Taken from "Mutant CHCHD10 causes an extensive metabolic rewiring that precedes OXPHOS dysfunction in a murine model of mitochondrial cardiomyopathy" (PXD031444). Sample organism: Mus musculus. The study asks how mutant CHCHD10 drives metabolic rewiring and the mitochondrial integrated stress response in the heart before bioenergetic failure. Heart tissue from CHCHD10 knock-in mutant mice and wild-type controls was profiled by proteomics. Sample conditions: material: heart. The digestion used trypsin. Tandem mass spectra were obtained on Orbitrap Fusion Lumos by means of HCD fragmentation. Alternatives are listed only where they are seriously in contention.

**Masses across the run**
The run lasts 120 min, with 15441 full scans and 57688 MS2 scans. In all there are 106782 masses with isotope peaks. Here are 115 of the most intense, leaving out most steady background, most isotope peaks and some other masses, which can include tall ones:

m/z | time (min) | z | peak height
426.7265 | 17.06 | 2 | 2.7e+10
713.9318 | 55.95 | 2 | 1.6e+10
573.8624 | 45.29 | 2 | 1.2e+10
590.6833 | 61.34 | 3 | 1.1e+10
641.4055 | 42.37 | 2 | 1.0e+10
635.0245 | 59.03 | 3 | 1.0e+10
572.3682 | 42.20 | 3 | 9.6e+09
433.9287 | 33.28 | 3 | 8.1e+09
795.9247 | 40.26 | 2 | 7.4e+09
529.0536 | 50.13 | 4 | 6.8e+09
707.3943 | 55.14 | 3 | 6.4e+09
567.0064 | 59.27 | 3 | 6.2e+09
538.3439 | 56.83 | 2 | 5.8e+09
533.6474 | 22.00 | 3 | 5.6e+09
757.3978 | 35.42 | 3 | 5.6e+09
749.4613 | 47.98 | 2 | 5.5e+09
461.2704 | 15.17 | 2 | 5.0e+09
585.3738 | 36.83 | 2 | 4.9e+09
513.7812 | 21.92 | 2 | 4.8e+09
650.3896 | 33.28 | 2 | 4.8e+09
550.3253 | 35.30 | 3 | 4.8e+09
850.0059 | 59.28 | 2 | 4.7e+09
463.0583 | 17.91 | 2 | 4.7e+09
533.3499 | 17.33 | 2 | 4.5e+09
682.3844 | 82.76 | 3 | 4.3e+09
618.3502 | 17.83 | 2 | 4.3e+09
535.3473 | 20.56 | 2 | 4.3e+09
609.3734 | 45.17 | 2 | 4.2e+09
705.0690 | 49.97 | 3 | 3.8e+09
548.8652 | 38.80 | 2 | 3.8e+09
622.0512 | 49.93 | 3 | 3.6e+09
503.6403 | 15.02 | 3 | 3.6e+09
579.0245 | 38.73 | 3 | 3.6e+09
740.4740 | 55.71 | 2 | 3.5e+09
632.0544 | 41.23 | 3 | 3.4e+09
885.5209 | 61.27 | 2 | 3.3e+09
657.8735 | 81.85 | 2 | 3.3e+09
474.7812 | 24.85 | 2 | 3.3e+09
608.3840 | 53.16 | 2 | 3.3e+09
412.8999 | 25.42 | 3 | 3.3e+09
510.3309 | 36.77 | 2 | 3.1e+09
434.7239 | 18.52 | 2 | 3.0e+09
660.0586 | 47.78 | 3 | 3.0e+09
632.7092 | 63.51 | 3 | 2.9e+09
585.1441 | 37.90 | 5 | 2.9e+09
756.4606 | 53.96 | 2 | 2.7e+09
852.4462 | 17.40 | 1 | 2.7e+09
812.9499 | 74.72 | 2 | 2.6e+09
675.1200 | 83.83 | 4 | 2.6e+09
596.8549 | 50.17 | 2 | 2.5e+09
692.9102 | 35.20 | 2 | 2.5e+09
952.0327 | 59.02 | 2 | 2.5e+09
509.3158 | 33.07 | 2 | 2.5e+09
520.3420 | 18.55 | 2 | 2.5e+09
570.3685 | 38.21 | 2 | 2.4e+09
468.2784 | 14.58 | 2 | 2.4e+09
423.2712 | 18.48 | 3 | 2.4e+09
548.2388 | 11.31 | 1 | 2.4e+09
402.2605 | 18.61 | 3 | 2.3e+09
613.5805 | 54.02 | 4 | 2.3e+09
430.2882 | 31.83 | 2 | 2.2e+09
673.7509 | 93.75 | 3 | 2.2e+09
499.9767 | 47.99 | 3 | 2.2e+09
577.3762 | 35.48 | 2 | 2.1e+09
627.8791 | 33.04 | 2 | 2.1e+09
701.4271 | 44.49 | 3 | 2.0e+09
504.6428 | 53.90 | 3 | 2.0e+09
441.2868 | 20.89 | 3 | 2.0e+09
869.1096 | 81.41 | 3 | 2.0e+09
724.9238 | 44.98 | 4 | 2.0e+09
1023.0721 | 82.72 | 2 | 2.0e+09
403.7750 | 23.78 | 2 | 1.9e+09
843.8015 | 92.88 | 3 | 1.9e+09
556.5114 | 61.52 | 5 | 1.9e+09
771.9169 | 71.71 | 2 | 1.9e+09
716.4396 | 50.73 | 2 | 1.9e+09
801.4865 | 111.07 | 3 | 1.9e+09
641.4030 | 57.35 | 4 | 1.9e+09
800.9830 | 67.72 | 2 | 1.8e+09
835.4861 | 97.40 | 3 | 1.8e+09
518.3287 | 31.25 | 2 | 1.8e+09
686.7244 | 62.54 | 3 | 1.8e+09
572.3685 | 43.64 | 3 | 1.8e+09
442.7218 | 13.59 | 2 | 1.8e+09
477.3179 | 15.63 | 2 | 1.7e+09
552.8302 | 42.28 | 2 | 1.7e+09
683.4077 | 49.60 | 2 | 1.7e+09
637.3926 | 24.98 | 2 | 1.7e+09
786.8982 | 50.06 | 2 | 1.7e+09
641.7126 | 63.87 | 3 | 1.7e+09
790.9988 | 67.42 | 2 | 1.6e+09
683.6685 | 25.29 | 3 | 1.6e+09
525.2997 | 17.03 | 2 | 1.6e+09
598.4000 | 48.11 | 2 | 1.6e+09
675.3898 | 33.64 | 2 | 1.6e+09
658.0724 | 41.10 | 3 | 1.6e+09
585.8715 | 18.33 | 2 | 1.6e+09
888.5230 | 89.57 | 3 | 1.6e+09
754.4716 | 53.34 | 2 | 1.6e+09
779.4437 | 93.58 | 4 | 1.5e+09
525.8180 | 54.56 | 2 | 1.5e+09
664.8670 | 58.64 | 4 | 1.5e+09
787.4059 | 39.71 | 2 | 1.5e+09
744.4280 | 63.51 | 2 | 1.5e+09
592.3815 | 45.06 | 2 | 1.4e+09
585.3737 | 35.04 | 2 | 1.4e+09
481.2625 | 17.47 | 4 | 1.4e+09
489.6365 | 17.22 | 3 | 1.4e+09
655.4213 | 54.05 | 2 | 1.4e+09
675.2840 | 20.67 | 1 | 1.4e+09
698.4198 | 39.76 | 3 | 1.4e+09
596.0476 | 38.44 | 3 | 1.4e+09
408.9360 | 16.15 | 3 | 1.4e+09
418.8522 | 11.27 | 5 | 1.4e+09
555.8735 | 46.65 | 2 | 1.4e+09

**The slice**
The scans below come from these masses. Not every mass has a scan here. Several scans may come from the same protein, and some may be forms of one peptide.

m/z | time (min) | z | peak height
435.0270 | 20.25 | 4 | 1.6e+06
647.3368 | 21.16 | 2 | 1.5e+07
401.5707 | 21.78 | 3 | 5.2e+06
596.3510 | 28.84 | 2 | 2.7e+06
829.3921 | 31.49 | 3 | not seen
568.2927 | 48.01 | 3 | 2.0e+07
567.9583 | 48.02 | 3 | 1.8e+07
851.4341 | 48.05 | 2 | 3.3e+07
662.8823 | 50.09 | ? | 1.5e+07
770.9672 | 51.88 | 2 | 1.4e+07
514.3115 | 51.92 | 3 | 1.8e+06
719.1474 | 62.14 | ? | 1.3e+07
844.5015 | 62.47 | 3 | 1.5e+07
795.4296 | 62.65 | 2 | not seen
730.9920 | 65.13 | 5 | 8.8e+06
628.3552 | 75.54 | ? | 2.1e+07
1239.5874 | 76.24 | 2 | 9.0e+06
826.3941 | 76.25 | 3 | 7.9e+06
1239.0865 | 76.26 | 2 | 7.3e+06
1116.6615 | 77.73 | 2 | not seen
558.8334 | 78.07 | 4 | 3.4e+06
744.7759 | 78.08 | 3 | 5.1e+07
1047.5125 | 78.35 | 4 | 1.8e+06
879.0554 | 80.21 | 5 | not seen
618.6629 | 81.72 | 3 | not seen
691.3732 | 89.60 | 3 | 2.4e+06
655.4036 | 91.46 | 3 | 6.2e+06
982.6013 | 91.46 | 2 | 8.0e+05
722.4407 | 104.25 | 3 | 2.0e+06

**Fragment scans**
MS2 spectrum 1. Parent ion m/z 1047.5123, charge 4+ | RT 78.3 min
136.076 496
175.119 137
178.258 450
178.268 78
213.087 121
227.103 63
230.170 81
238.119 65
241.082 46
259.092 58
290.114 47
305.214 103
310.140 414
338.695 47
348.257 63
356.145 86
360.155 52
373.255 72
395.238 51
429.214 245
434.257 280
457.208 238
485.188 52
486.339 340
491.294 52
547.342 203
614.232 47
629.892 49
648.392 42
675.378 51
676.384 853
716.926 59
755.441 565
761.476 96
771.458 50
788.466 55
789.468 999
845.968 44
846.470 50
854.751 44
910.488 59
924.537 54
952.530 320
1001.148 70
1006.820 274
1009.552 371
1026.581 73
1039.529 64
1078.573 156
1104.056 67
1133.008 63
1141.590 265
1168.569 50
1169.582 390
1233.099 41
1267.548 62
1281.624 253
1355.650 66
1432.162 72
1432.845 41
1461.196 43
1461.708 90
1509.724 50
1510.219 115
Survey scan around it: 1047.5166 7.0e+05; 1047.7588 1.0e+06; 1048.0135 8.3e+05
Identified fragments: y1 = 175.119, y3 = 373.255, y4 = 486.339, y7 = 755.441, y9²⁺ = 629.892, y11 = 1432.845, y11²⁺ = 716.926, y13²⁺ = 845.968, y14²⁺ = 910.488, y16²⁺ = 1039.529, y17²⁺ = 1104.056, y18²⁺ = 1168.569, y19²⁺ = 1233.099, y20²⁺ = 1281.624, y20³⁺ = 854.751, y23²⁺ = 1461.196, y24²⁺ = 1509.724, y24³⁺ = 1006.820, b1 = 434.257, b2 = 547.342, b3 = 676.384, b4 = 789.468, b5 = 952.530, b6 = 1009.552, b7 = 1169.582, b4-H2O = 771.458, a3 = 648.392, a4 = 761.476, a5 = 924.537, a7 = 1141.590, PD internal = 213.087, PE internal = 227.103, EE-H2O internal = 241.082, EE internal = 259.092, PPD internal = 310.140, PEE internal = 356.145, PDF internal = 360.155, PPDF internal = 457.208, PEEE internal = 485.188, PEEEE internal = 614.232, Y immonium = 136.076, cleaved tag = 305.214, y13²⁺ M+1 = 846.470, y23²⁺ M+1 = 1461.708, y24²⁺ M+1 = 1510.219
Shortlist: {"(tmtpro)-EIELYGC(cam)PPDFPEEEEEEEESSAK(tmtpro)PGDIVVR": "confident"}
Source protein: Leucine--tRNA ligase, cytoplasmic (Lars1, Q8BMJ2)

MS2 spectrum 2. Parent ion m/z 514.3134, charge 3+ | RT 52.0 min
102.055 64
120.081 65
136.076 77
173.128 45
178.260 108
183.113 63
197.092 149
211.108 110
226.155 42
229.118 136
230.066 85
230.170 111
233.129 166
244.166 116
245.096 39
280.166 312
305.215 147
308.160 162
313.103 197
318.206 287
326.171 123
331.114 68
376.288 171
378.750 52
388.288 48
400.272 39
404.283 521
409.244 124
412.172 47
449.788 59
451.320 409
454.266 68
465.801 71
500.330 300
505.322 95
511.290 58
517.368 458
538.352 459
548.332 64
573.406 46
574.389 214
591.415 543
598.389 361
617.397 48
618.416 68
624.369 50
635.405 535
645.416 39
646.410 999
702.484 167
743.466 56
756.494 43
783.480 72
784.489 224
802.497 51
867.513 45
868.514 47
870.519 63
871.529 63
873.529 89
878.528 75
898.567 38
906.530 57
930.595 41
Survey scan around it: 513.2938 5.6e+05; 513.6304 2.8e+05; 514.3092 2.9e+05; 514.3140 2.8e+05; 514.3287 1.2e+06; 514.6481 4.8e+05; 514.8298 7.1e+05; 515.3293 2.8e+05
Identified fragments: y1 = 451.320, y2 = 538.352, y3 = 635.405, y3²⁺ = 318.206, b1 = 404.283, b2 = 517.368, b3 = 646.410, b4 = 743.466, b5 = 906.530, y3-H2O = 617.397, a1 = 376.288, a3 = 618.416, a5 = 878.528, E immonium = 102.055, Y immonium = 136.076, cleaved tag = 305.215
Shortlist: {"(tmtpro)-VLEPYPSK(tmtpro)": "confident"}
Source protein: Leucine--tRNA ligase, cytoplasmic (Lars1, Q8BMJ2)

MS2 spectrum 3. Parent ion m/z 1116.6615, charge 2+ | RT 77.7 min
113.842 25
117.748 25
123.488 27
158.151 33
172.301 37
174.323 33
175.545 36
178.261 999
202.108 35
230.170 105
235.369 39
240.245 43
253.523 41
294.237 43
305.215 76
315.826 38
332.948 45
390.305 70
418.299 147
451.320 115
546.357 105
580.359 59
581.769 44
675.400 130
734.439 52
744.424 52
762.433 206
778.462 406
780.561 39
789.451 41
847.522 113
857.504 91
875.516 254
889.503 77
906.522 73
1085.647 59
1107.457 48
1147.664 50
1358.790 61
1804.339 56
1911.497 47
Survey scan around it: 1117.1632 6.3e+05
Identified fragments: y1 = 451.320, y2 = 580.359, y4 = 778.462, y5 = 906.522, y7 = 1147.664, b1 = 418.299, b2 = 546.357, b3 = 675.400, b4 = 762.433, b5 = 875.516, b7 = 1085.647, y5-NH3 = 889.503, b4-H2O = 744.424, b5-H2O = 857.504, a1 = 390.305, a4 = 734.439, a5 = 847.522, cleaved tag = 305.215
Shortlist: {"(tmtpro)-LQESLPILQQPTEK(tmtpro)": "confident"}
Source protein: Perilipin-3 (Plin3, Q9DBG5)

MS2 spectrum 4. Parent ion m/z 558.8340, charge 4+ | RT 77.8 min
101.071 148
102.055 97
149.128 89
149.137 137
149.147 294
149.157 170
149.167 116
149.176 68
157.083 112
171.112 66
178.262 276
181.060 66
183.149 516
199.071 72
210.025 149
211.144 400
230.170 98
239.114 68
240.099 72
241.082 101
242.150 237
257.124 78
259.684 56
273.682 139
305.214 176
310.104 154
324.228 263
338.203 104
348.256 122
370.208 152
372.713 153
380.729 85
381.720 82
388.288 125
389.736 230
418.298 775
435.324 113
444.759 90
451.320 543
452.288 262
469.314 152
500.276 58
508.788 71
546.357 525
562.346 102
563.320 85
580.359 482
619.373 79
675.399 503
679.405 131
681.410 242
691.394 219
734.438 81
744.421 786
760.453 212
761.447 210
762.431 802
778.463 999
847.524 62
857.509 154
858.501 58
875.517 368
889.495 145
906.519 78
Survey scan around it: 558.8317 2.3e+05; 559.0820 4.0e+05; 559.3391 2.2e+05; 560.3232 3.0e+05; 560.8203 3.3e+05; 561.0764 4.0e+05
Same neutral mass as scan 3, at another charge and at about the same time. Recurring here: that scan's b2, b3, b4, b5, y1, y2, y4 and y5.
Identified fragments: y1 = 451.320, y2 = 580.359, y3 = 681.410, y4 = 778.463, y4²⁺ = 389.736, y5 = 906.519, y9²⁺ = 679.405, b1 = 418.298, b2 = 546.357, b3 = 675.399, b4 = 762.431, b5 = 875.517, y4-H2O = 760.453, y4-H2O²⁺ = 380.729, y5-NH3 = 889.495, y5-H2O²⁺ = 444.759, y6-H2O²⁺ = 508.788, b4-H2O = 744.421, b5-H2O = 857.509, a4 = 734.438, a5 = 847.524, LP-CO internal = 183.149, LP internal = 211.144, LQ internal = 242.150, QQ internal = 257.124, LPI internal = 324.228, LQQ internal = 370.208, PILQ internal = 452.288, Q immonium = 101.071, E immonium = 102.055, cleaved tag = 305.214
Shortlist: {"(tmtpro)-LQESLPILQQPTEK(tmtpro)": "confident"}
Source protein: Perilipin-3 (Plin3, Q9DBG5)

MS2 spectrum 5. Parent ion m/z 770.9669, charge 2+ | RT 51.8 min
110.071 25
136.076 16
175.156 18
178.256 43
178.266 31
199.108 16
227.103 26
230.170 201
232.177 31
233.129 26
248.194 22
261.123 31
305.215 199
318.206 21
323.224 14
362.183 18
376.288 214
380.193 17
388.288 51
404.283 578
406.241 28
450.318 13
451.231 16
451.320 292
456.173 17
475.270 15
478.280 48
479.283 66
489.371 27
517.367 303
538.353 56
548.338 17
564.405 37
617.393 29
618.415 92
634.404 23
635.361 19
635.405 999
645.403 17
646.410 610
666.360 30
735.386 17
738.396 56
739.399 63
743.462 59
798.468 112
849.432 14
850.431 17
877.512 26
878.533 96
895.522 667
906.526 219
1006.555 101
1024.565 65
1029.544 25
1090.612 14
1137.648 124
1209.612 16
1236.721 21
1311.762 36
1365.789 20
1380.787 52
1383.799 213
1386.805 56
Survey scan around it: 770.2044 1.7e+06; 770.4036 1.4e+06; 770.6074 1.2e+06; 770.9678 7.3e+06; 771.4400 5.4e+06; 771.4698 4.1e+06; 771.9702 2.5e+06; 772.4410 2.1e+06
Same neutral mass as scan 2, in a different charge state and at about the same time. The peaks in common include that scan's b1, b2, b3, b4, b5, y1, y2 and y3.
Identified fragments: y1 = 451.320, y2 = 538.353, y3 = 635.405, y4 = 798.468, y5 = 895.522, y6 = 1024.565, y7 = 1137.648, b1 = 404.283, b2 = 517.367, b3 = 646.410, b4 = 743.462, b5 = 906.526, b7 = 1090.612, y3-H2O = 617.393, y5-H2O = 877.512, y6-H2O = 1006.555, a1 = 376.288, a2 = 489.371, a3 = 618.415, a5 = 878.533, EP-CO internal = 199.108, EP internal = 227.103, PY-CO internal = 233.129, PY internal = 261.123, Y immonium = 136.076, cleaved tag = 305.215
Shortlist: {"(tmtpro)-VLEPYPSK(tmtpro)": "confident"}
Source protein: Leucine--tRNA ligase, cytoplasmic (Lars1, Q8BMJ2)

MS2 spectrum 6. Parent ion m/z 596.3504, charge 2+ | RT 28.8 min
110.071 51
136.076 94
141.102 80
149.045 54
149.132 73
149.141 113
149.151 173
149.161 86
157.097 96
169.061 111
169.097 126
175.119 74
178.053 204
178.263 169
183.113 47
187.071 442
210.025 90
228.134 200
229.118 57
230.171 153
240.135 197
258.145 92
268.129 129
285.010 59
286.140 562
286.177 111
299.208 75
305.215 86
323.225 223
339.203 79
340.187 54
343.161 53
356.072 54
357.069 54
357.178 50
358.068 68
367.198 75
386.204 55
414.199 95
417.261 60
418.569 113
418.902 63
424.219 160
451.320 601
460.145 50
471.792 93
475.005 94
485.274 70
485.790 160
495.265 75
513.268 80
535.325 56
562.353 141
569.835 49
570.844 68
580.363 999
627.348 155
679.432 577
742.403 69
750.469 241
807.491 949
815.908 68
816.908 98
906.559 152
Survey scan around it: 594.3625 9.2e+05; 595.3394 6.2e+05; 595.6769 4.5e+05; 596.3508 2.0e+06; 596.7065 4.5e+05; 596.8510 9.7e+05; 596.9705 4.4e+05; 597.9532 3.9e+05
Identified fragments: y1 = 451.320, y2 = 580.363, y3 = 679.432, y4 = 750.469, y5 = 807.491, y6 = 906.559, b2 = 187.071, b3 = 286.140, b6 = 513.268, y2-H2O = 562.353, b2-H2O = 169.061, b3-H2O = 268.129, b4-H2O = 367.198, b5-H2O = 424.219, a3 = 258.145, a6 = 485.274, GV internal = 157.097, VGA internal = 228.134, VE internal = 229.118, GAVE internal = 357.178, cleaved tag = 305.215
Shortlist: {"EGVVGAVEK(tmtpro)": "confident"}
Source protein: Gamma-synuclein (Sncg, Q9Z0F7)

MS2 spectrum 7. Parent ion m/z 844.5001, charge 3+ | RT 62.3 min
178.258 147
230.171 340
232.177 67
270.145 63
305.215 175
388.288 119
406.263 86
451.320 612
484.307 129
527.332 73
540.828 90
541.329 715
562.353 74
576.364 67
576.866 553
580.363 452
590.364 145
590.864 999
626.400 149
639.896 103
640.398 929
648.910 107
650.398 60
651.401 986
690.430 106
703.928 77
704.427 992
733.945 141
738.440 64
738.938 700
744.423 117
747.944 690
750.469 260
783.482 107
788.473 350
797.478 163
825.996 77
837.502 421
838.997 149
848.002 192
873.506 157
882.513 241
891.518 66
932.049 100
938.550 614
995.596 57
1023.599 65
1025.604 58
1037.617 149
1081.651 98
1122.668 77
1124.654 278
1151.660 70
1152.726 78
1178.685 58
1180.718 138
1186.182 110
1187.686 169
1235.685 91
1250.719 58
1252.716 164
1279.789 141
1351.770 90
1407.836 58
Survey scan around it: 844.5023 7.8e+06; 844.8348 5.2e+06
Identified fragments: y1 = 451.320, y2 = 580.363, y3 = 651.401, y4 = 750.469, y5 = 837.502, y6 = 938.550, y7 = 1037.617, y8 = 1124.654, y9 = 1252.716, y10 = 1351.770, b1 = 406.263, b3²⁺ = 484.307, b4 = 1081.651, b4²⁺ = 541.329, b5 = 1180.718, b5²⁺ = 590.864, b6 = 1279.789, b6²⁺ = 640.398, b7 = 1407.836, b7²⁺ = 704.427, b8²⁺ = 747.944, b9²⁺ = 797.478, b10²⁺ = 848.002, b11²⁺ = 891.518, y2-H2O = 562.353, y9-NH3 = 1235.685, b8-H2O²⁺ = 738.938, b9-H2O²⁺ = 788.473, b10-H2O²⁺ = 838.997, b11-H2O²⁺ = 882.513, b12-H2O²⁺ = 932.049, a5 = 1152.726, cleaved tag = 305.215
Shortlist: {"(tmtpro)-TK(tmtpro)ENVVQSVTSVAEK(tmtpro)": "confident"}
Source protein: Gamma-synuclein (Sncg, Q9Z0F7)

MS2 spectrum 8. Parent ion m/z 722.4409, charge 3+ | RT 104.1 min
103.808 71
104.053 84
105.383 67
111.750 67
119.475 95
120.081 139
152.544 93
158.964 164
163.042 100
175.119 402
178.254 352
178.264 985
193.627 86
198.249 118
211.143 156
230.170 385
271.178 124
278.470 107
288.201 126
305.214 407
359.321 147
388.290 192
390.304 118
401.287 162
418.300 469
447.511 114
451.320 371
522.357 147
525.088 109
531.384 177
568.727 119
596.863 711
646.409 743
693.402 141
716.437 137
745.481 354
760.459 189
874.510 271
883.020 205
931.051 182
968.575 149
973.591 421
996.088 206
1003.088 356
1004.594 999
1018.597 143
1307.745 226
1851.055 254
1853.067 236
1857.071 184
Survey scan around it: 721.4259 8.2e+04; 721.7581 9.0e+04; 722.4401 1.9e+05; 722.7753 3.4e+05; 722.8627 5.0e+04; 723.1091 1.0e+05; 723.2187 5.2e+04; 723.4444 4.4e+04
Identified fragments: y1 = 175.119, y2 = 288.201, y3 = 401.287, y7²⁺ = 596.863, y8 = 1307.745, y10²⁺ = 760.459, y12²⁺ = 874.510, b1 = 418.300, b2 = 531.384, b3 = 646.409, b4 = 745.481, b6 = 973.591, b10²⁺ = 883.020, b12²⁺ = 996.088, y2-NH3 = 271.178, b11-NH3²⁺ = 931.051, a1 = 390.304, precursor-H2O³⁺ = 716.437, cleaved tag = 305.214
Shortlist: {"(tmtpro)-LLDVLDTEK(tmtpro)ELLR": "confident"}
Source protein: Coiled-coil domain-containing protein 91 (Ccdc91, Q9D8L5)

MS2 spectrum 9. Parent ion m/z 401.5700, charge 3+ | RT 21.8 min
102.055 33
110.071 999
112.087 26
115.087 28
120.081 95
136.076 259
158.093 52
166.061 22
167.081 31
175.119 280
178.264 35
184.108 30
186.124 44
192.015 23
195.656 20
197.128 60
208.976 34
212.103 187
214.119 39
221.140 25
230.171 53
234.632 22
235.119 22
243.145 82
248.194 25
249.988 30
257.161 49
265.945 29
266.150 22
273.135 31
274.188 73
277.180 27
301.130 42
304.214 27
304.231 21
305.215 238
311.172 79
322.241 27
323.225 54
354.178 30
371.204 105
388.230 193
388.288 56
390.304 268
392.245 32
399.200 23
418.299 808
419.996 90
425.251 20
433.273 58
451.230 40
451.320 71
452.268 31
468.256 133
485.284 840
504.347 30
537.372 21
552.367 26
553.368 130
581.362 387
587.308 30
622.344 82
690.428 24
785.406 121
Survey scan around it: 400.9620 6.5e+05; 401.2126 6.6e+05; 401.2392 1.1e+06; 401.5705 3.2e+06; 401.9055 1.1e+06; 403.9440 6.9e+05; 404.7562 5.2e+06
Identified fragments: y1 = 175.119, y2 = 274.188, y3 = 388.230, y4 = 485.284, y4²⁺ = 243.145, y5 = 622.344, y6 = 785.406, b1 = 418.299, b2 = 581.362, y1-NH3 = 158.093, y2-NH3 = 257.161, y3-NH3 = 371.204, y4-NH3 = 468.256, y4-NH3²⁺ = 234.632, a1 = 390.304, a2 = 553.368, a3 = 690.428, PN-CO internal = 184.108, NV-CO internal = 186.124, PN internal = 212.103, NV internal = 214.119, HP internal = 235.119, YH-CO internal = 273.135, YH internal = 301.130, PNV internal = 311.172, H immonium = 110.071, R-NH3 immonium = 112.087, Y immonium = 136.076, cleaved tag = 305.215
Shortlist: {"(tmtpro)-IYHPNVR": "confident"}
Source protein: Ubiquitin/ISG15-conjugating enzyme E2 L6 (Ube2l6, Q9QZU9)

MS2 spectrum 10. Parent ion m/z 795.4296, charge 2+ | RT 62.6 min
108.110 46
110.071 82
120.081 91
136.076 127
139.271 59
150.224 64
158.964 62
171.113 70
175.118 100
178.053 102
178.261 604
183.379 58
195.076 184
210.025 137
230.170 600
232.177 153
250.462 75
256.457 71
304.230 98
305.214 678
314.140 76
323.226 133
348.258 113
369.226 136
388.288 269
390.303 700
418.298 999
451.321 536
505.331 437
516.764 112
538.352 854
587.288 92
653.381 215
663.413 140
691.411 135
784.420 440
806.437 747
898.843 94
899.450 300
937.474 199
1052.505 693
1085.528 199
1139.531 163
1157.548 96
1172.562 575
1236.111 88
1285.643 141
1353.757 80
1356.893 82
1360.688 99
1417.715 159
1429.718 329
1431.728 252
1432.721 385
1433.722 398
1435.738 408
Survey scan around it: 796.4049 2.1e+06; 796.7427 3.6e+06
Identified fragments: y1 = 451.321, y2 = 538.352, y3 = 653.381, y4 = 784.420, y5 = 899.450, y6 = 1085.528, y7 = 1172.562, b1 = 418.298, b2 = 505.331, b3 = 691.411, b4 = 806.437, b5 = 937.474, b6 = 1052.505, b7 = 1139.531, a1 = 390.303, a3 = 663.413, cleaved tag = 305.214
Shortlist: {"(tmtpro)-ISWDMDSK(tmtpro)": "confident"}
Source protein: Phytanoyl-CoA hydroxylase-interacting protein-like (Phyhipl, Q8BGT8)

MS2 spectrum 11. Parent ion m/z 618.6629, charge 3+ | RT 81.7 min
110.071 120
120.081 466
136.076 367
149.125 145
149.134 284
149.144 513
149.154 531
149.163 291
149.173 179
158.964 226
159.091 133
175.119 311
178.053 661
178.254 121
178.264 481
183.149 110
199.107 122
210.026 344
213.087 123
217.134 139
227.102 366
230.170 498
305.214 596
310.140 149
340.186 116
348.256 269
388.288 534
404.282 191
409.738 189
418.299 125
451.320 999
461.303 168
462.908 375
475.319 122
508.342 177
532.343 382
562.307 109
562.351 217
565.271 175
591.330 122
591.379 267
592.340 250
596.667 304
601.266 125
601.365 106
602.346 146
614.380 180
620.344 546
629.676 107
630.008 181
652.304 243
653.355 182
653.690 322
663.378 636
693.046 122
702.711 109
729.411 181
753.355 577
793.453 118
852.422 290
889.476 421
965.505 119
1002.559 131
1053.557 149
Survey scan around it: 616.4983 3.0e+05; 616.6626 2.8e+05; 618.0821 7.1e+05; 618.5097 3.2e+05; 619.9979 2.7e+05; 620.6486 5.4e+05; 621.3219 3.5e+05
Identified fragments: y1 = 175.119, y4 = 565.271, y5 = 652.304, y6 = 753.355, y7 = 852.422, y8 = 965.505, b2 = 592.340, b3 = 663.378, b5 = 889.476, b6 = 1002.559, PEL internal = 340.186, F immonium = 120.081, W immonium = 159.091, cleaved tag = 305.214
Shortlist: {"(tmtpro)-WTAPELVTSFQDR": "confident"}
Source protein: Serine/threonine-protein kinase LMTK2 (Lmtk2, Q3TYD6)

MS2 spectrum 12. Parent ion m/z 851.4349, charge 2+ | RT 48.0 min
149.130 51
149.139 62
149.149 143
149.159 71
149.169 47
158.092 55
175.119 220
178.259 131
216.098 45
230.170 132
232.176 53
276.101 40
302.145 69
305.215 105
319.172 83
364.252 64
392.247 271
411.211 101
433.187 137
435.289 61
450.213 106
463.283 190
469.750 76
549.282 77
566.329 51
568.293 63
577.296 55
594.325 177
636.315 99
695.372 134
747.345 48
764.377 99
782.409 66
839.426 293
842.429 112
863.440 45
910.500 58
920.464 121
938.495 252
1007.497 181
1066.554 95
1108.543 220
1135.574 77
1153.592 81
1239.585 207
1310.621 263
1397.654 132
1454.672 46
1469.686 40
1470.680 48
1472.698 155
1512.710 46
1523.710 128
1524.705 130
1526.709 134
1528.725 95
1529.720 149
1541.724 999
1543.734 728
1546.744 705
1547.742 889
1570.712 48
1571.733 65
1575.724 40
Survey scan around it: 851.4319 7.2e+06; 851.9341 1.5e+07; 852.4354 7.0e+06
Identified fragments: y1 = 175.119, y3 = 319.172, y4 = 450.213, y5 = 549.282, y6 = 636.315, y7 = 764.377, y8 = 863.440, y9 = 920.464, y10 = 1007.497, y11 = 1108.543, y12 = 1239.585, y13 = 1310.621, b1 = 392.247, b2 = 463.283, b3 = 594.325, b4 = 695.372, b5 = 782.409, b6 = 839.426, b7 = 938.495, b8 = 1066.554, b9 = 1153.592, y1-NH3 = 158.092, y3-NH3 = 302.145, y4-NH3 = 433.187, y7-NH3 = 747.345, b9-H2O = 1135.574, a1 = 364.252, a2 = 435.289, a3 = 566.329, a7 = 910.500, precursor-H2O²⁺ = 842.429, QS internal = 216.098, MGS internal = 276.101, cleaved tag = 305.215
Shortlist: {"(tmtpro)-SAMTSGVQSVMGSR": "confident"}
Source protein: Perilipin-3 (Plin3, Q9DBG5)

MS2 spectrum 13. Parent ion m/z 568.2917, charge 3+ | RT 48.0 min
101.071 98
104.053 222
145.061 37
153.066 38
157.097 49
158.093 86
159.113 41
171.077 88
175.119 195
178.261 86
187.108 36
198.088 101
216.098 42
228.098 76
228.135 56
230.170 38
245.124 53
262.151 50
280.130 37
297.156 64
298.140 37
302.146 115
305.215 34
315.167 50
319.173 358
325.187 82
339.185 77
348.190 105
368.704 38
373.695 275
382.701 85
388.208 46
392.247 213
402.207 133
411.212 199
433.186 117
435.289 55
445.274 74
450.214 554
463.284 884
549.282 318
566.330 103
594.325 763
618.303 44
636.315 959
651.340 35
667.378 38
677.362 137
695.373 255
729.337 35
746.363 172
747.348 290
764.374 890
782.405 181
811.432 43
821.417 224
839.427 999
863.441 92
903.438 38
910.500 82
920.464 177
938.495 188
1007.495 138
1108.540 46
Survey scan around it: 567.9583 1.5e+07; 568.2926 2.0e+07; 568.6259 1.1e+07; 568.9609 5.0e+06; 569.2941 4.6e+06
Identified fragments: y1 = 175.119, y2 = 262.151, y3 = 319.173, y4 = 450.214, y5 = 549.282, y6 = 636.315, y7 = 764.374, y8 = 863.441, y9 = 920.464, y10 = 1007.495, y11 = 1108.540, b1 = 392.247, b2 = 463.284, b3 = 594.325, b4 = 695.373, b5 = 782.405, b6 = 839.427, b7 = 938.495, y1-NH3 = 158.093, y2-NH3 = 245.124, y3-NH3 = 302.146, y4-NH3 = 433.186, y6-H2O = 618.303, y7-H2O = 746.363, y7-NH3 = 747.348, y9-NH3 = 903.438, b2-H2O = 445.274, b4-H2O = 677.362, b6-H2O = 821.417, a2 = 435.289, a3 = 566.330, a4 = 667.378, a6 = 811.432, a7 = 910.500, SG internal = 145.061, GV internal = 157.097, SV-CO internal = 159.113, SV internal = 187.108, QS-H2O internal = 198.088, QS internal = 216.098, VQ internal = 228.135, VQS-H2O internal = 297.156, VQS internal = 315.167, Q immonium = 101.071, M immonium = 104.053, cleaved tag = 305.215
Shortlist: {"(tmtpro)-SAMTSGVQSVMGSR selected as M+1": "confident"}
Source protein: Perilipin-3 (Plin3, Q9DBG5)

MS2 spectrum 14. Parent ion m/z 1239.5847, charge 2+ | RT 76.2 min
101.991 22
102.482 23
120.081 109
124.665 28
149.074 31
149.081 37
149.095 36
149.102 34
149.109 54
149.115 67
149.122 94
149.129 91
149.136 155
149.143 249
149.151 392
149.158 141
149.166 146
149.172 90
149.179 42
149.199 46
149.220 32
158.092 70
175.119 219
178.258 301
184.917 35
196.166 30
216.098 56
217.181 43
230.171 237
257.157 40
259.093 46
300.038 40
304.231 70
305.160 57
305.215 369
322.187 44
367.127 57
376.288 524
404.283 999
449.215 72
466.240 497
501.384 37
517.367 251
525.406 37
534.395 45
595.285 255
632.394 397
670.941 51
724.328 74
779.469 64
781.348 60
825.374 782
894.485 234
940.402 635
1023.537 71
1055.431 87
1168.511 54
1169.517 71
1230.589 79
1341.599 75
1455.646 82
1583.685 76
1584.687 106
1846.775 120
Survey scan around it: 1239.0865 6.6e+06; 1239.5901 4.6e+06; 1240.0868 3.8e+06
Identified fragments: y1 = 175.119, y2 = 322.187, y4 = 466.240, y5 = 595.285, y6 = 724.328, y7 = 825.374, y8 = 940.402, y9 = 1055.431, y10 = 1168.511, y14 = 1583.685, b1 = 404.283, b2 = 517.367, b3 = 632.394, b4 = 779.469, b5 = 894.485, b6 = 1023.537, y1-NH3 = 158.092, y2-NH3 = 305.160, y4-NH3 = 449.215, a1 = 376.288, NT internal = 216.098, EE internal = 259.093, F immonium = 120.081, cleaved tag = 305.215, y10 M+1 = 1169.517, y14 M+1 = 1584.687
Shortlist: {"(tmtpro)-VIDFDENTALDDTEEGSFR selected as M+1": "doubtful", "(tmtpro)-VIDFDEN(deam)TALDDTEEGSFR": "doubtful"}
The 1 Da shift has two readings: isotope or deamidation.
Source protein: Reticulocalbin-2 (Rcn2, Q8BP92), if the peptide is right

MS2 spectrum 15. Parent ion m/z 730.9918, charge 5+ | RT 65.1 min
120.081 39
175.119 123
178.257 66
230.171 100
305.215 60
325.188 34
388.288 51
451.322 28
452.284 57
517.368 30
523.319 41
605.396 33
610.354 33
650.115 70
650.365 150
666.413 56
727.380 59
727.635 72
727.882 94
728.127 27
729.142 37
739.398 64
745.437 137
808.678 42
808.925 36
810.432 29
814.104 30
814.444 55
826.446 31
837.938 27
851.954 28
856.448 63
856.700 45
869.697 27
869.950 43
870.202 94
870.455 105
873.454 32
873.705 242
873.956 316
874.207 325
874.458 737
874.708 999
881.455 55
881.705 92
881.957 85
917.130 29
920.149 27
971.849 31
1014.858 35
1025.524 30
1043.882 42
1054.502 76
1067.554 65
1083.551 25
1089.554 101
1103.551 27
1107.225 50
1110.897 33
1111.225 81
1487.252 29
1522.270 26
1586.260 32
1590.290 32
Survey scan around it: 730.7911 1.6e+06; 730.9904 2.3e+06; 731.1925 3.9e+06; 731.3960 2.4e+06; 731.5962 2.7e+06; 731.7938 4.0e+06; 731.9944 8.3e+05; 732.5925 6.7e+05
Identified fragments: y1 = 175.119, y6 = 745.437, y9²⁺ = 666.413, y11²⁺ = 826.446, b1 = 452.284, b2 = 523.319, b3 = 610.354, b4 = 739.398, b5 = 810.432, b7 = 1054.502, y12-H2O²⁺ = 881.957, F immonium = 120.081, cleaved tag = 305.215
Shortlist: {"(tmtpro)-FASEAEDK(tmtpro)VREEC(cam)C(cam)PGK(tmtpro)PLNVFR": "fairly confident"}
Source protein: Leucine--tRNA ligase, cytoplasmic (Lars1, Q8BMJ2)

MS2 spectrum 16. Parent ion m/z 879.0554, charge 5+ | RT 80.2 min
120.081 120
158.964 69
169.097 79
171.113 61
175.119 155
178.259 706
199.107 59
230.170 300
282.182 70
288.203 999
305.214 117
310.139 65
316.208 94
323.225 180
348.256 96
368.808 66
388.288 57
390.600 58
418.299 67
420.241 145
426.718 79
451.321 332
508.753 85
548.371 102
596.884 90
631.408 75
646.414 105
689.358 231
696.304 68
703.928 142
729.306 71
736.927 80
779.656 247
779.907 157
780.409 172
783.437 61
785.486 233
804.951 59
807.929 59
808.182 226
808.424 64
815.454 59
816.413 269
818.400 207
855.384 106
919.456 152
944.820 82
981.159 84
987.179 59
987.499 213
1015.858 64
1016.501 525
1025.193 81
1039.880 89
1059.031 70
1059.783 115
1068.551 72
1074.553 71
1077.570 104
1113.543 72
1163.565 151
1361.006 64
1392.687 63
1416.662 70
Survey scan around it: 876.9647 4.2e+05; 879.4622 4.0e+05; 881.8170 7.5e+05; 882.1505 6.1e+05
Identified fragments: no ion series assigned
Shortlist: unassigned

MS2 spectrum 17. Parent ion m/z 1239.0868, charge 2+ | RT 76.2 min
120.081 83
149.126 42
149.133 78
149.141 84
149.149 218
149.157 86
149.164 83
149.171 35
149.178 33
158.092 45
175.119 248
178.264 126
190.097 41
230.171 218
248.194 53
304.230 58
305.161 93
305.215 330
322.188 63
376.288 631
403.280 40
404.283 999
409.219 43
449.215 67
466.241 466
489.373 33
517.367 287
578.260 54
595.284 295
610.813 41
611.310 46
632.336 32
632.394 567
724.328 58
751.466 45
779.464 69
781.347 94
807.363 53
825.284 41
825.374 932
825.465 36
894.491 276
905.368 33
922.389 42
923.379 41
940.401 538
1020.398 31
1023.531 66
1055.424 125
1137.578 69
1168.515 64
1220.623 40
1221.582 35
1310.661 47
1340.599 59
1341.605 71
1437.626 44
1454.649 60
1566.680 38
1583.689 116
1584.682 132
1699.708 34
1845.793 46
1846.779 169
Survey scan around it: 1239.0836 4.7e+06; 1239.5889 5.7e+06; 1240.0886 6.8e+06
Identified fragments: y1 = 175.119, y2 = 322.188, y3 = 409.219, y4 = 466.241, y5 = 595.284, y6 = 724.328, y7 = 825.374, y8 = 940.401, y9 = 1055.424, y10 = 1168.515, y12 = 1340.599, y13 = 1454.649, y14 = 1583.689, y16 = 1845.793, b1 = 404.283, b2 = 517.367, b3 = 632.394, b4 = 779.464, b5 = 894.491, b6 = 1023.531, b7 = 1137.578, y1-NH3 = 158.092, y2-NH3 = 305.161, y4-NH3 = 449.215, y5-NH3 = 578.260, y7-H2O = 807.363, y8-H2O = 922.389, y13-NH3 = 1437.626, b8-H2O = 1220.623, a1 = 376.288, a2 = 489.373, a4 = 751.466, F immonium = 120.081, cleaved tag = 305.215, y12 M+1 = 1341.605, y14 M+1 = 1584.682
Shortlist: {"(tmtpro)-VIDFDENTALDDTEEGSFR": "confident"}
Source protein: Reticulocalbin-2 (Rcn2, Q8BP92)

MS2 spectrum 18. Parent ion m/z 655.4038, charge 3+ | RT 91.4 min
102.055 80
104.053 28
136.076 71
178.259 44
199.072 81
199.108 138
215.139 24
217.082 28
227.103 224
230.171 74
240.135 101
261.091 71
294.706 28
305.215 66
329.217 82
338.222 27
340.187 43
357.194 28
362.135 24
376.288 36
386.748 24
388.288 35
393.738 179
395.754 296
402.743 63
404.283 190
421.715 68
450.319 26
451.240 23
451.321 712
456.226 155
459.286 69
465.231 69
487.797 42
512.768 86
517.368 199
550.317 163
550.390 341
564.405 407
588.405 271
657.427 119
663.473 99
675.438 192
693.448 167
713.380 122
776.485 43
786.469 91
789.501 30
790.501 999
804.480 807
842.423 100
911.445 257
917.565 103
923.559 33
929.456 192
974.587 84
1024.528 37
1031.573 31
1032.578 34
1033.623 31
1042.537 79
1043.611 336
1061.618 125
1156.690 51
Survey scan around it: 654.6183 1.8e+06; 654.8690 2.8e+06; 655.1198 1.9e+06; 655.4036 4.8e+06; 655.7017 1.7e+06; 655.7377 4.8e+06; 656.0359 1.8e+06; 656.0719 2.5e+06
Identified fragments: y1 = 451.321, y2 = 564.405, y3 = 693.448, y4 = 790.501, y4²⁺ = 395.754, b1 = 404.283, b2 = 517.368, b3 = 588.405, b4 = 675.438, b5 = 804.480, b6 = 917.565, b7 = 974.587, b8 = 1061.618, y3-H2O²⁺ = 338.222, y4-H2O²⁺ = 386.748, b4-H2O = 657.427, b5-H2O = 786.469, b8-H2O = 1043.611, b9-H2O = 1156.690, a1 = 376.288, a5 = 776.485, a8 = 1033.623, SE-H2O internal = 199.072, PE-CO internal = 199.108, SE internal = 217.082, PE internal = 227.103, LPE internal = 340.187, E immonium = 102.055, cleaved tag = 305.215
Shortlist: {"(tmtpro)-VIASELGSLPELK(tmtpro)": "confident"}
Source protein: Leucine--tRNA ligase, cytoplasmic (Lars1, Q8BMJ2)
Likely co-fragmented peptide: (tmtpro)-SSAYESLMEIVK(tmtpro) [z=3] - b3 = 550.317, y2 = 550.390, y3 = 663.473, b4 = 713.380, b5 = 842.423, y5 = 923.559, b6 = 929.456, b7 = 1042.537

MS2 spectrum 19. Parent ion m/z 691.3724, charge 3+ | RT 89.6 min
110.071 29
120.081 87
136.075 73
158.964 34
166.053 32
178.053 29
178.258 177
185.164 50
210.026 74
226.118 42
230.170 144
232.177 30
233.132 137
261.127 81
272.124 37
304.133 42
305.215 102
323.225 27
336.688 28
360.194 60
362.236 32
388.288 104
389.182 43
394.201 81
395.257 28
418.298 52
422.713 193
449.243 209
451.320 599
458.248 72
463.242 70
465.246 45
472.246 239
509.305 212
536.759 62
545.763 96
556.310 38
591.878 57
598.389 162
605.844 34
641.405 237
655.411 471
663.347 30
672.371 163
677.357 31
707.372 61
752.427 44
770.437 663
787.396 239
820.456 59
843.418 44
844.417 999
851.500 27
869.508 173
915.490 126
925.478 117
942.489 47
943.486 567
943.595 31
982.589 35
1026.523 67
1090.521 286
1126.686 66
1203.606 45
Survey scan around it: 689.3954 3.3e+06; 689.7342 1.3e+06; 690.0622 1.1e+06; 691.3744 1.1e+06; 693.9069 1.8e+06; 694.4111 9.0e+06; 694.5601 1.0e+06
Identified fragments: y1 = 451.320, y2 = 598.389, y3 = 655.411, y4 = 770.437, y5 = 869.508, y6 = 982.589, b1 = 362.236, b2 = 509.305, b3 = 672.371, b4 = 787.396, b5 = 844.417, b6 = 943.486, b7 = 1090.521, b8 = 1203.606, y4-H2O = 752.427, y5-H2O = 851.500, y7-H2O²⁺ = 556.310, y8-H2O²⁺ = 605.844, b6-H2O = 925.478, b7-CH4SO = 1026.523, a6 = 915.490, M(ox)L-CO internal = 233.132, M(ox)L internal = 261.127, DGV internal = 272.124, GVM(ox) internal = 304.133, VM(ox)L internal = 360.194, F immonium = 120.081, Y immonium = 136.075, cleaved tag = 305.215
Shortlist: {"(tmtpro)-GFYDGVM(ox)LVDGFK(tmtpro)": "confident"}
Source protein: Leucine--tRNA ligase, cytoplasmic (Lars1, Q8BMJ2)

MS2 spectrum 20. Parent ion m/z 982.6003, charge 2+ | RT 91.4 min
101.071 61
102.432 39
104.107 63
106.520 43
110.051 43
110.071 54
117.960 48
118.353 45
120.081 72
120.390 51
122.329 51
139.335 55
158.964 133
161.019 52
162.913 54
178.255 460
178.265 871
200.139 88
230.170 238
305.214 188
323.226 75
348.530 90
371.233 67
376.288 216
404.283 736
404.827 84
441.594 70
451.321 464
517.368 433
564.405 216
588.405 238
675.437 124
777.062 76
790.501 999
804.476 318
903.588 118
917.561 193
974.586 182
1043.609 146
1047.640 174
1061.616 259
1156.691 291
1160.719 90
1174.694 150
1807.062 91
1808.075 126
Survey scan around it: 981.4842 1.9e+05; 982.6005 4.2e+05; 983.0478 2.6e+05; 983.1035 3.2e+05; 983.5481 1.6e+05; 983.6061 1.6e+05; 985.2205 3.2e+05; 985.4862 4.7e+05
The same neutral mass as scan 18, at another charge and at about the same time. Recurring here: that scan's b4, b5, b6, b7, b8, y1, y2 and y4.
Identified fragments: y1 = 451.321, y2 = 564.405, y4 = 790.501, y5 = 903.588, y7 = 1047.640, y8 = 1160.719, b1 = 404.283, b2 = 517.368, b3 = 588.405, b4 = 675.437, b5 = 804.476, b6 = 917.561, b7 = 974.586, b8 = 1061.616, b9 = 1174.694, b8-H2O = 1043.609, b9-H2O = 1156.691, a1 = 376.288, cleaved tag = 305.214
Shortlist: {"(tmtpro)-VIASELGSLPELK(tmtpro)": "confident"}
Source protein: Leucine--tRNA ligase, cytoplasmic (Lars1, Q8BMJ2)

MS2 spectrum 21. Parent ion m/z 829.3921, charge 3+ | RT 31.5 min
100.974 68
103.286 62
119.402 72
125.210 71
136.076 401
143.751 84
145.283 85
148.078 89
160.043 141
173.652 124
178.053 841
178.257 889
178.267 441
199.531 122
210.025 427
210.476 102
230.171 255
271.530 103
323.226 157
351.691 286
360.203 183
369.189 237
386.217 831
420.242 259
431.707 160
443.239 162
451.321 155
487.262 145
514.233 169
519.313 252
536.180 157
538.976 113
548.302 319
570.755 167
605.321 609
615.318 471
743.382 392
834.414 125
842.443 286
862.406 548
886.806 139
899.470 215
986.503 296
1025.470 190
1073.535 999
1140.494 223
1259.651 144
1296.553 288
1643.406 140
Identified fragments: y4 = 386.217, y5 = 487.262, y7 = 615.318, y8 = 743.382, y9 = 842.443, y10 = 899.470, y11 = 986.503, y12 = 1073.535, b1 = 420.242, b2 = 548.302, b3 = 605.321, b5 = 862.406, b6 = 1025.470, b7 = 1140.494, y4-NH3 = 369.189, b9-H2O = 1296.553, a5 = 834.414, PC(cam)YD internal = 536.180, Y immonium = 136.076
Shortlist: {"(tmtpro)-DQGPC(cam)YDSSVSSGVQGATPGGR": "confident"}
Source protein: Envelope protein (A0A0A0UCD5)

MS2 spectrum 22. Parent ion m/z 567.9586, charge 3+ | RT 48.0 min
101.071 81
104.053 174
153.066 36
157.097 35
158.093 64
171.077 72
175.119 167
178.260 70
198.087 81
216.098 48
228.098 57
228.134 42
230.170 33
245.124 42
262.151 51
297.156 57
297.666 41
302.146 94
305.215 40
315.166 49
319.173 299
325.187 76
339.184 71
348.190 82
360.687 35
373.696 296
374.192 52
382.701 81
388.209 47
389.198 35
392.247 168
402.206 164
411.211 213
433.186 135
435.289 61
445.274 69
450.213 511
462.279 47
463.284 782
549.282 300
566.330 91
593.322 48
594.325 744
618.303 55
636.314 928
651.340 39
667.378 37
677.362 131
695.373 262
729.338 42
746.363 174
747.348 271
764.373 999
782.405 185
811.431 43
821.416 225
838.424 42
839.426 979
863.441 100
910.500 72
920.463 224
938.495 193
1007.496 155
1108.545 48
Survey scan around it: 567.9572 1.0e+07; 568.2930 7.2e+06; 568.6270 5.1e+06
Same neutral mass as scan 12, at another charge and at about the same time. Shared peaks include that scan's y4, y5, y6, y7, y8, y9, y10 and y11.
Identified fragments: y1 = 175.119, y2 = 262.151, y3 = 319.173, y4 = 450.213, y5 = 549.282, y6 = 636.314, y7 = 764.373, y8 = 863.441, y9 = 920.463, y10 = 1007.496, y11 = 1108.545, b1 = 392.247, b2 = 463.284, b3 = 594.325, b4 = 695.373, b5 = 782.405, b6 = 839.426, b7 = 938.495, y1-NH3 = 158.093, y2-NH3 = 245.124, y3-NH3 = 302.146, y4-NH3 = 433.186, y6-H2O = 618.303, y7-H2O = 746.363, y7-NH3 = 747.348, b2-H2O = 445.274, b4-H2O = 677.362, b6-H2O = 821.416, a2 = 435.289, a3 = 566.330, a4 = 667.378, a6 = 811.431, a7 = 910.500, GV internal = 157.097, QS-H2O internal = 198.087, QS internal = 216.098, VQ internal = 228.134, VQS-H2O internal = 297.156, VQS internal = 315.166, Q immonium = 101.071, M immonium = 104.053, cleaved tag = 305.215
Shortlist: {"(tmtpro)-SAMTSGVQSVMGSR": "confident"}
Source protein: Perilipin-3 (Plin3, Q9DBG5)

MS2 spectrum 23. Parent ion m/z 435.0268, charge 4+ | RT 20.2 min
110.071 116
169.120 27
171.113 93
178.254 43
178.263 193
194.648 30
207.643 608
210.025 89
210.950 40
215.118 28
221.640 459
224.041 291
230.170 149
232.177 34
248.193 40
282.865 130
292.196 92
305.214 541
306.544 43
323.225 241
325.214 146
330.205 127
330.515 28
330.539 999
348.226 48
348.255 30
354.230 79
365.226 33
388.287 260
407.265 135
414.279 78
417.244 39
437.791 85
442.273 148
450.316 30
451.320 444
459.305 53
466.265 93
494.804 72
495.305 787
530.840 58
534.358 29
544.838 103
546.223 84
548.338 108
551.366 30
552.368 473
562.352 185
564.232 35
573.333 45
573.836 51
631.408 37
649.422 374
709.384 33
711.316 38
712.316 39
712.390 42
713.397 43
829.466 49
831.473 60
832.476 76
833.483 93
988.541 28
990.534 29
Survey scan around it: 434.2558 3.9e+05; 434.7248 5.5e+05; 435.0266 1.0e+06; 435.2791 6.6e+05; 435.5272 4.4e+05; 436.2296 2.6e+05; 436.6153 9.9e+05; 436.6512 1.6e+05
Identified fragments: y1 = 451.320, y2 = 552.368, y3 = 649.422, y3²⁺ = 325.214, b1 = 442.273, b1²⁺ = 221.640, b2²⁺ = 437.791, b2³⁺ = 292.196, b3²⁺ = 495.305, b3³⁺ = 330.539, b4²⁺ = 544.838, y2-H2O = 534.358, y3-H2O = 631.408, a1 = 414.279, K(tmtpro)D internal = 548.338, H immonium = 110.071, cleaved tag = 305.214
Shortlist: {"(tmtpro)-HK(tmtpro)DVPTK(tmtpro)": "confident"}
Source protein: Phytanoyl-CoA hydroxylase-interacting protein-like (Phyhipl, Q8BGT8)

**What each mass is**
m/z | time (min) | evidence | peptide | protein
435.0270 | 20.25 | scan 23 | (tmtpro)-HK(tmtpro)DVPTK(tmtpro) | Phyhipl
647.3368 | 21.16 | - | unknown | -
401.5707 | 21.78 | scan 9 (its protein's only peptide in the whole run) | (tmtpro)-IYHPNVR | Ube2l6 (rests on one peptide)
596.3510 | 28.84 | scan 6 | EGVVGAVEK(tmtpro) | Sncg
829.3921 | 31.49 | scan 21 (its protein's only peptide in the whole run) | (tmtpro)-DQGPC(cam)YDSSVSSGVQGATPGGR | Envelope protein (A0A0A0UCD5) (rests on one peptide)
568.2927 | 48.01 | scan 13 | (tmtpro)-SAMTSGVQSVMGSR selected as M+1 | Plin3
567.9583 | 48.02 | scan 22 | (tmtpro)-SAMTSGVQSVMGSR | Plin3
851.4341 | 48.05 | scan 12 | (tmtpro)-SAMTSGVQSVMGSR | Plin3
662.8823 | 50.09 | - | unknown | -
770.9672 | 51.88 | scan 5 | (tmtpro)-VLEPYPSK(tmtpro) | Lars1
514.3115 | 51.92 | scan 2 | (tmtpro)-VLEPYPSK(tmtpro) | Lars1
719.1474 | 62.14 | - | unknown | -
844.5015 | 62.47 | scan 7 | (tmtpro)-TK(tmtpro)ENVVQSVTSVAEK(tmtpro) | Sncg
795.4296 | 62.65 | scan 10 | (tmtpro)-ISWDMDSK(tmtpro) | Phyhipl
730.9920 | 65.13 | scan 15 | (tmtpro)-FASEAEDK(tmtpro)VREEC(cam)C(cam)PGK(tmtpro)PLNVFR | Lars1
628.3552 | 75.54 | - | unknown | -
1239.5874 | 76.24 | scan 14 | (tmtpro)-VIDFDENTALDDTEEGSFR selected as M+1 (only a guess) | Rcn2, if the peptide is right
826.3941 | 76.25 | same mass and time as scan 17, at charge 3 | (tmtpro)-VIDFDENTALDDTEEGSFR | Rcn2
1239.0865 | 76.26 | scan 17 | (tmtpro)-VIDFDENTALDDTEEGSFR | Rcn2
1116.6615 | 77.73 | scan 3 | (tmtpro)-LQESLPILQQPTEK(tmtpro) | Plin3
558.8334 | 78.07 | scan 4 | (tmtpro)-LQESLPILQQPTEK(tmtpro) | Plin3
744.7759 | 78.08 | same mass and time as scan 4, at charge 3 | (tmtpro)-LQESLPILQQPTEK(tmtpro) | Plin3
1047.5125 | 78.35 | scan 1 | (tmtpro)-EIELYGC(cam)PPDFPEEEEEEEESSAK(tmtpro)PGDIVVR | Lars1
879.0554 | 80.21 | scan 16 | unknown | -
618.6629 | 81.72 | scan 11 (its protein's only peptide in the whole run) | (tmtpro)-WTAPELVTSFQDR | Lmtk2 (rests on one peptide)
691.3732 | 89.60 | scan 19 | (tmtpro)-GFYDGVM(ox)LVDGFK(tmtpro) | Lars1
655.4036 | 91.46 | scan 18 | (tmtpro)-VIASELGSLPELK(tmtpro) | Lars1
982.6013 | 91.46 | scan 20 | (tmtpro)-VIASELGSLPELK(tmtpro) | Lars1
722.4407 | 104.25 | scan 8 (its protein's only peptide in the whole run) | (tmtpro)-LLDVLDTEK(tmtpro)ELLR | Ccdc91 (rests on one peptide)

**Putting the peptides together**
- Scans 1, 2, 5, 15, 18, 19 and 20: 5 peptides of Leucine--tRNA ligase, cytoplasmic (Lars1, Q8BMJ2). These scans cover residues 109-139, 273-280, 473-485, 973-985 and 1042-1064 of its 1178 residues.
- Scans 3, 4, 12, 13 and 22: 2 peptides of Perilipin-3 (Plin3, Q9DBG5). These scans cover residues 103-116 and 171-184 of its 437 residues.
- Scans 6 and 7: 2 peptides of Gamma-synuclein (Sncg, Q9Z0F7). These scans cover residues 13-21 and 44-58 of its 123 residues.
- Scans 10 and 23: 2 peptides of Phytanoyl-CoA hydroxylase-interacting protein-like (Phyhipl, Q8BGT8). These scans cover residues 67-74 and 99-105 of its 375 residues.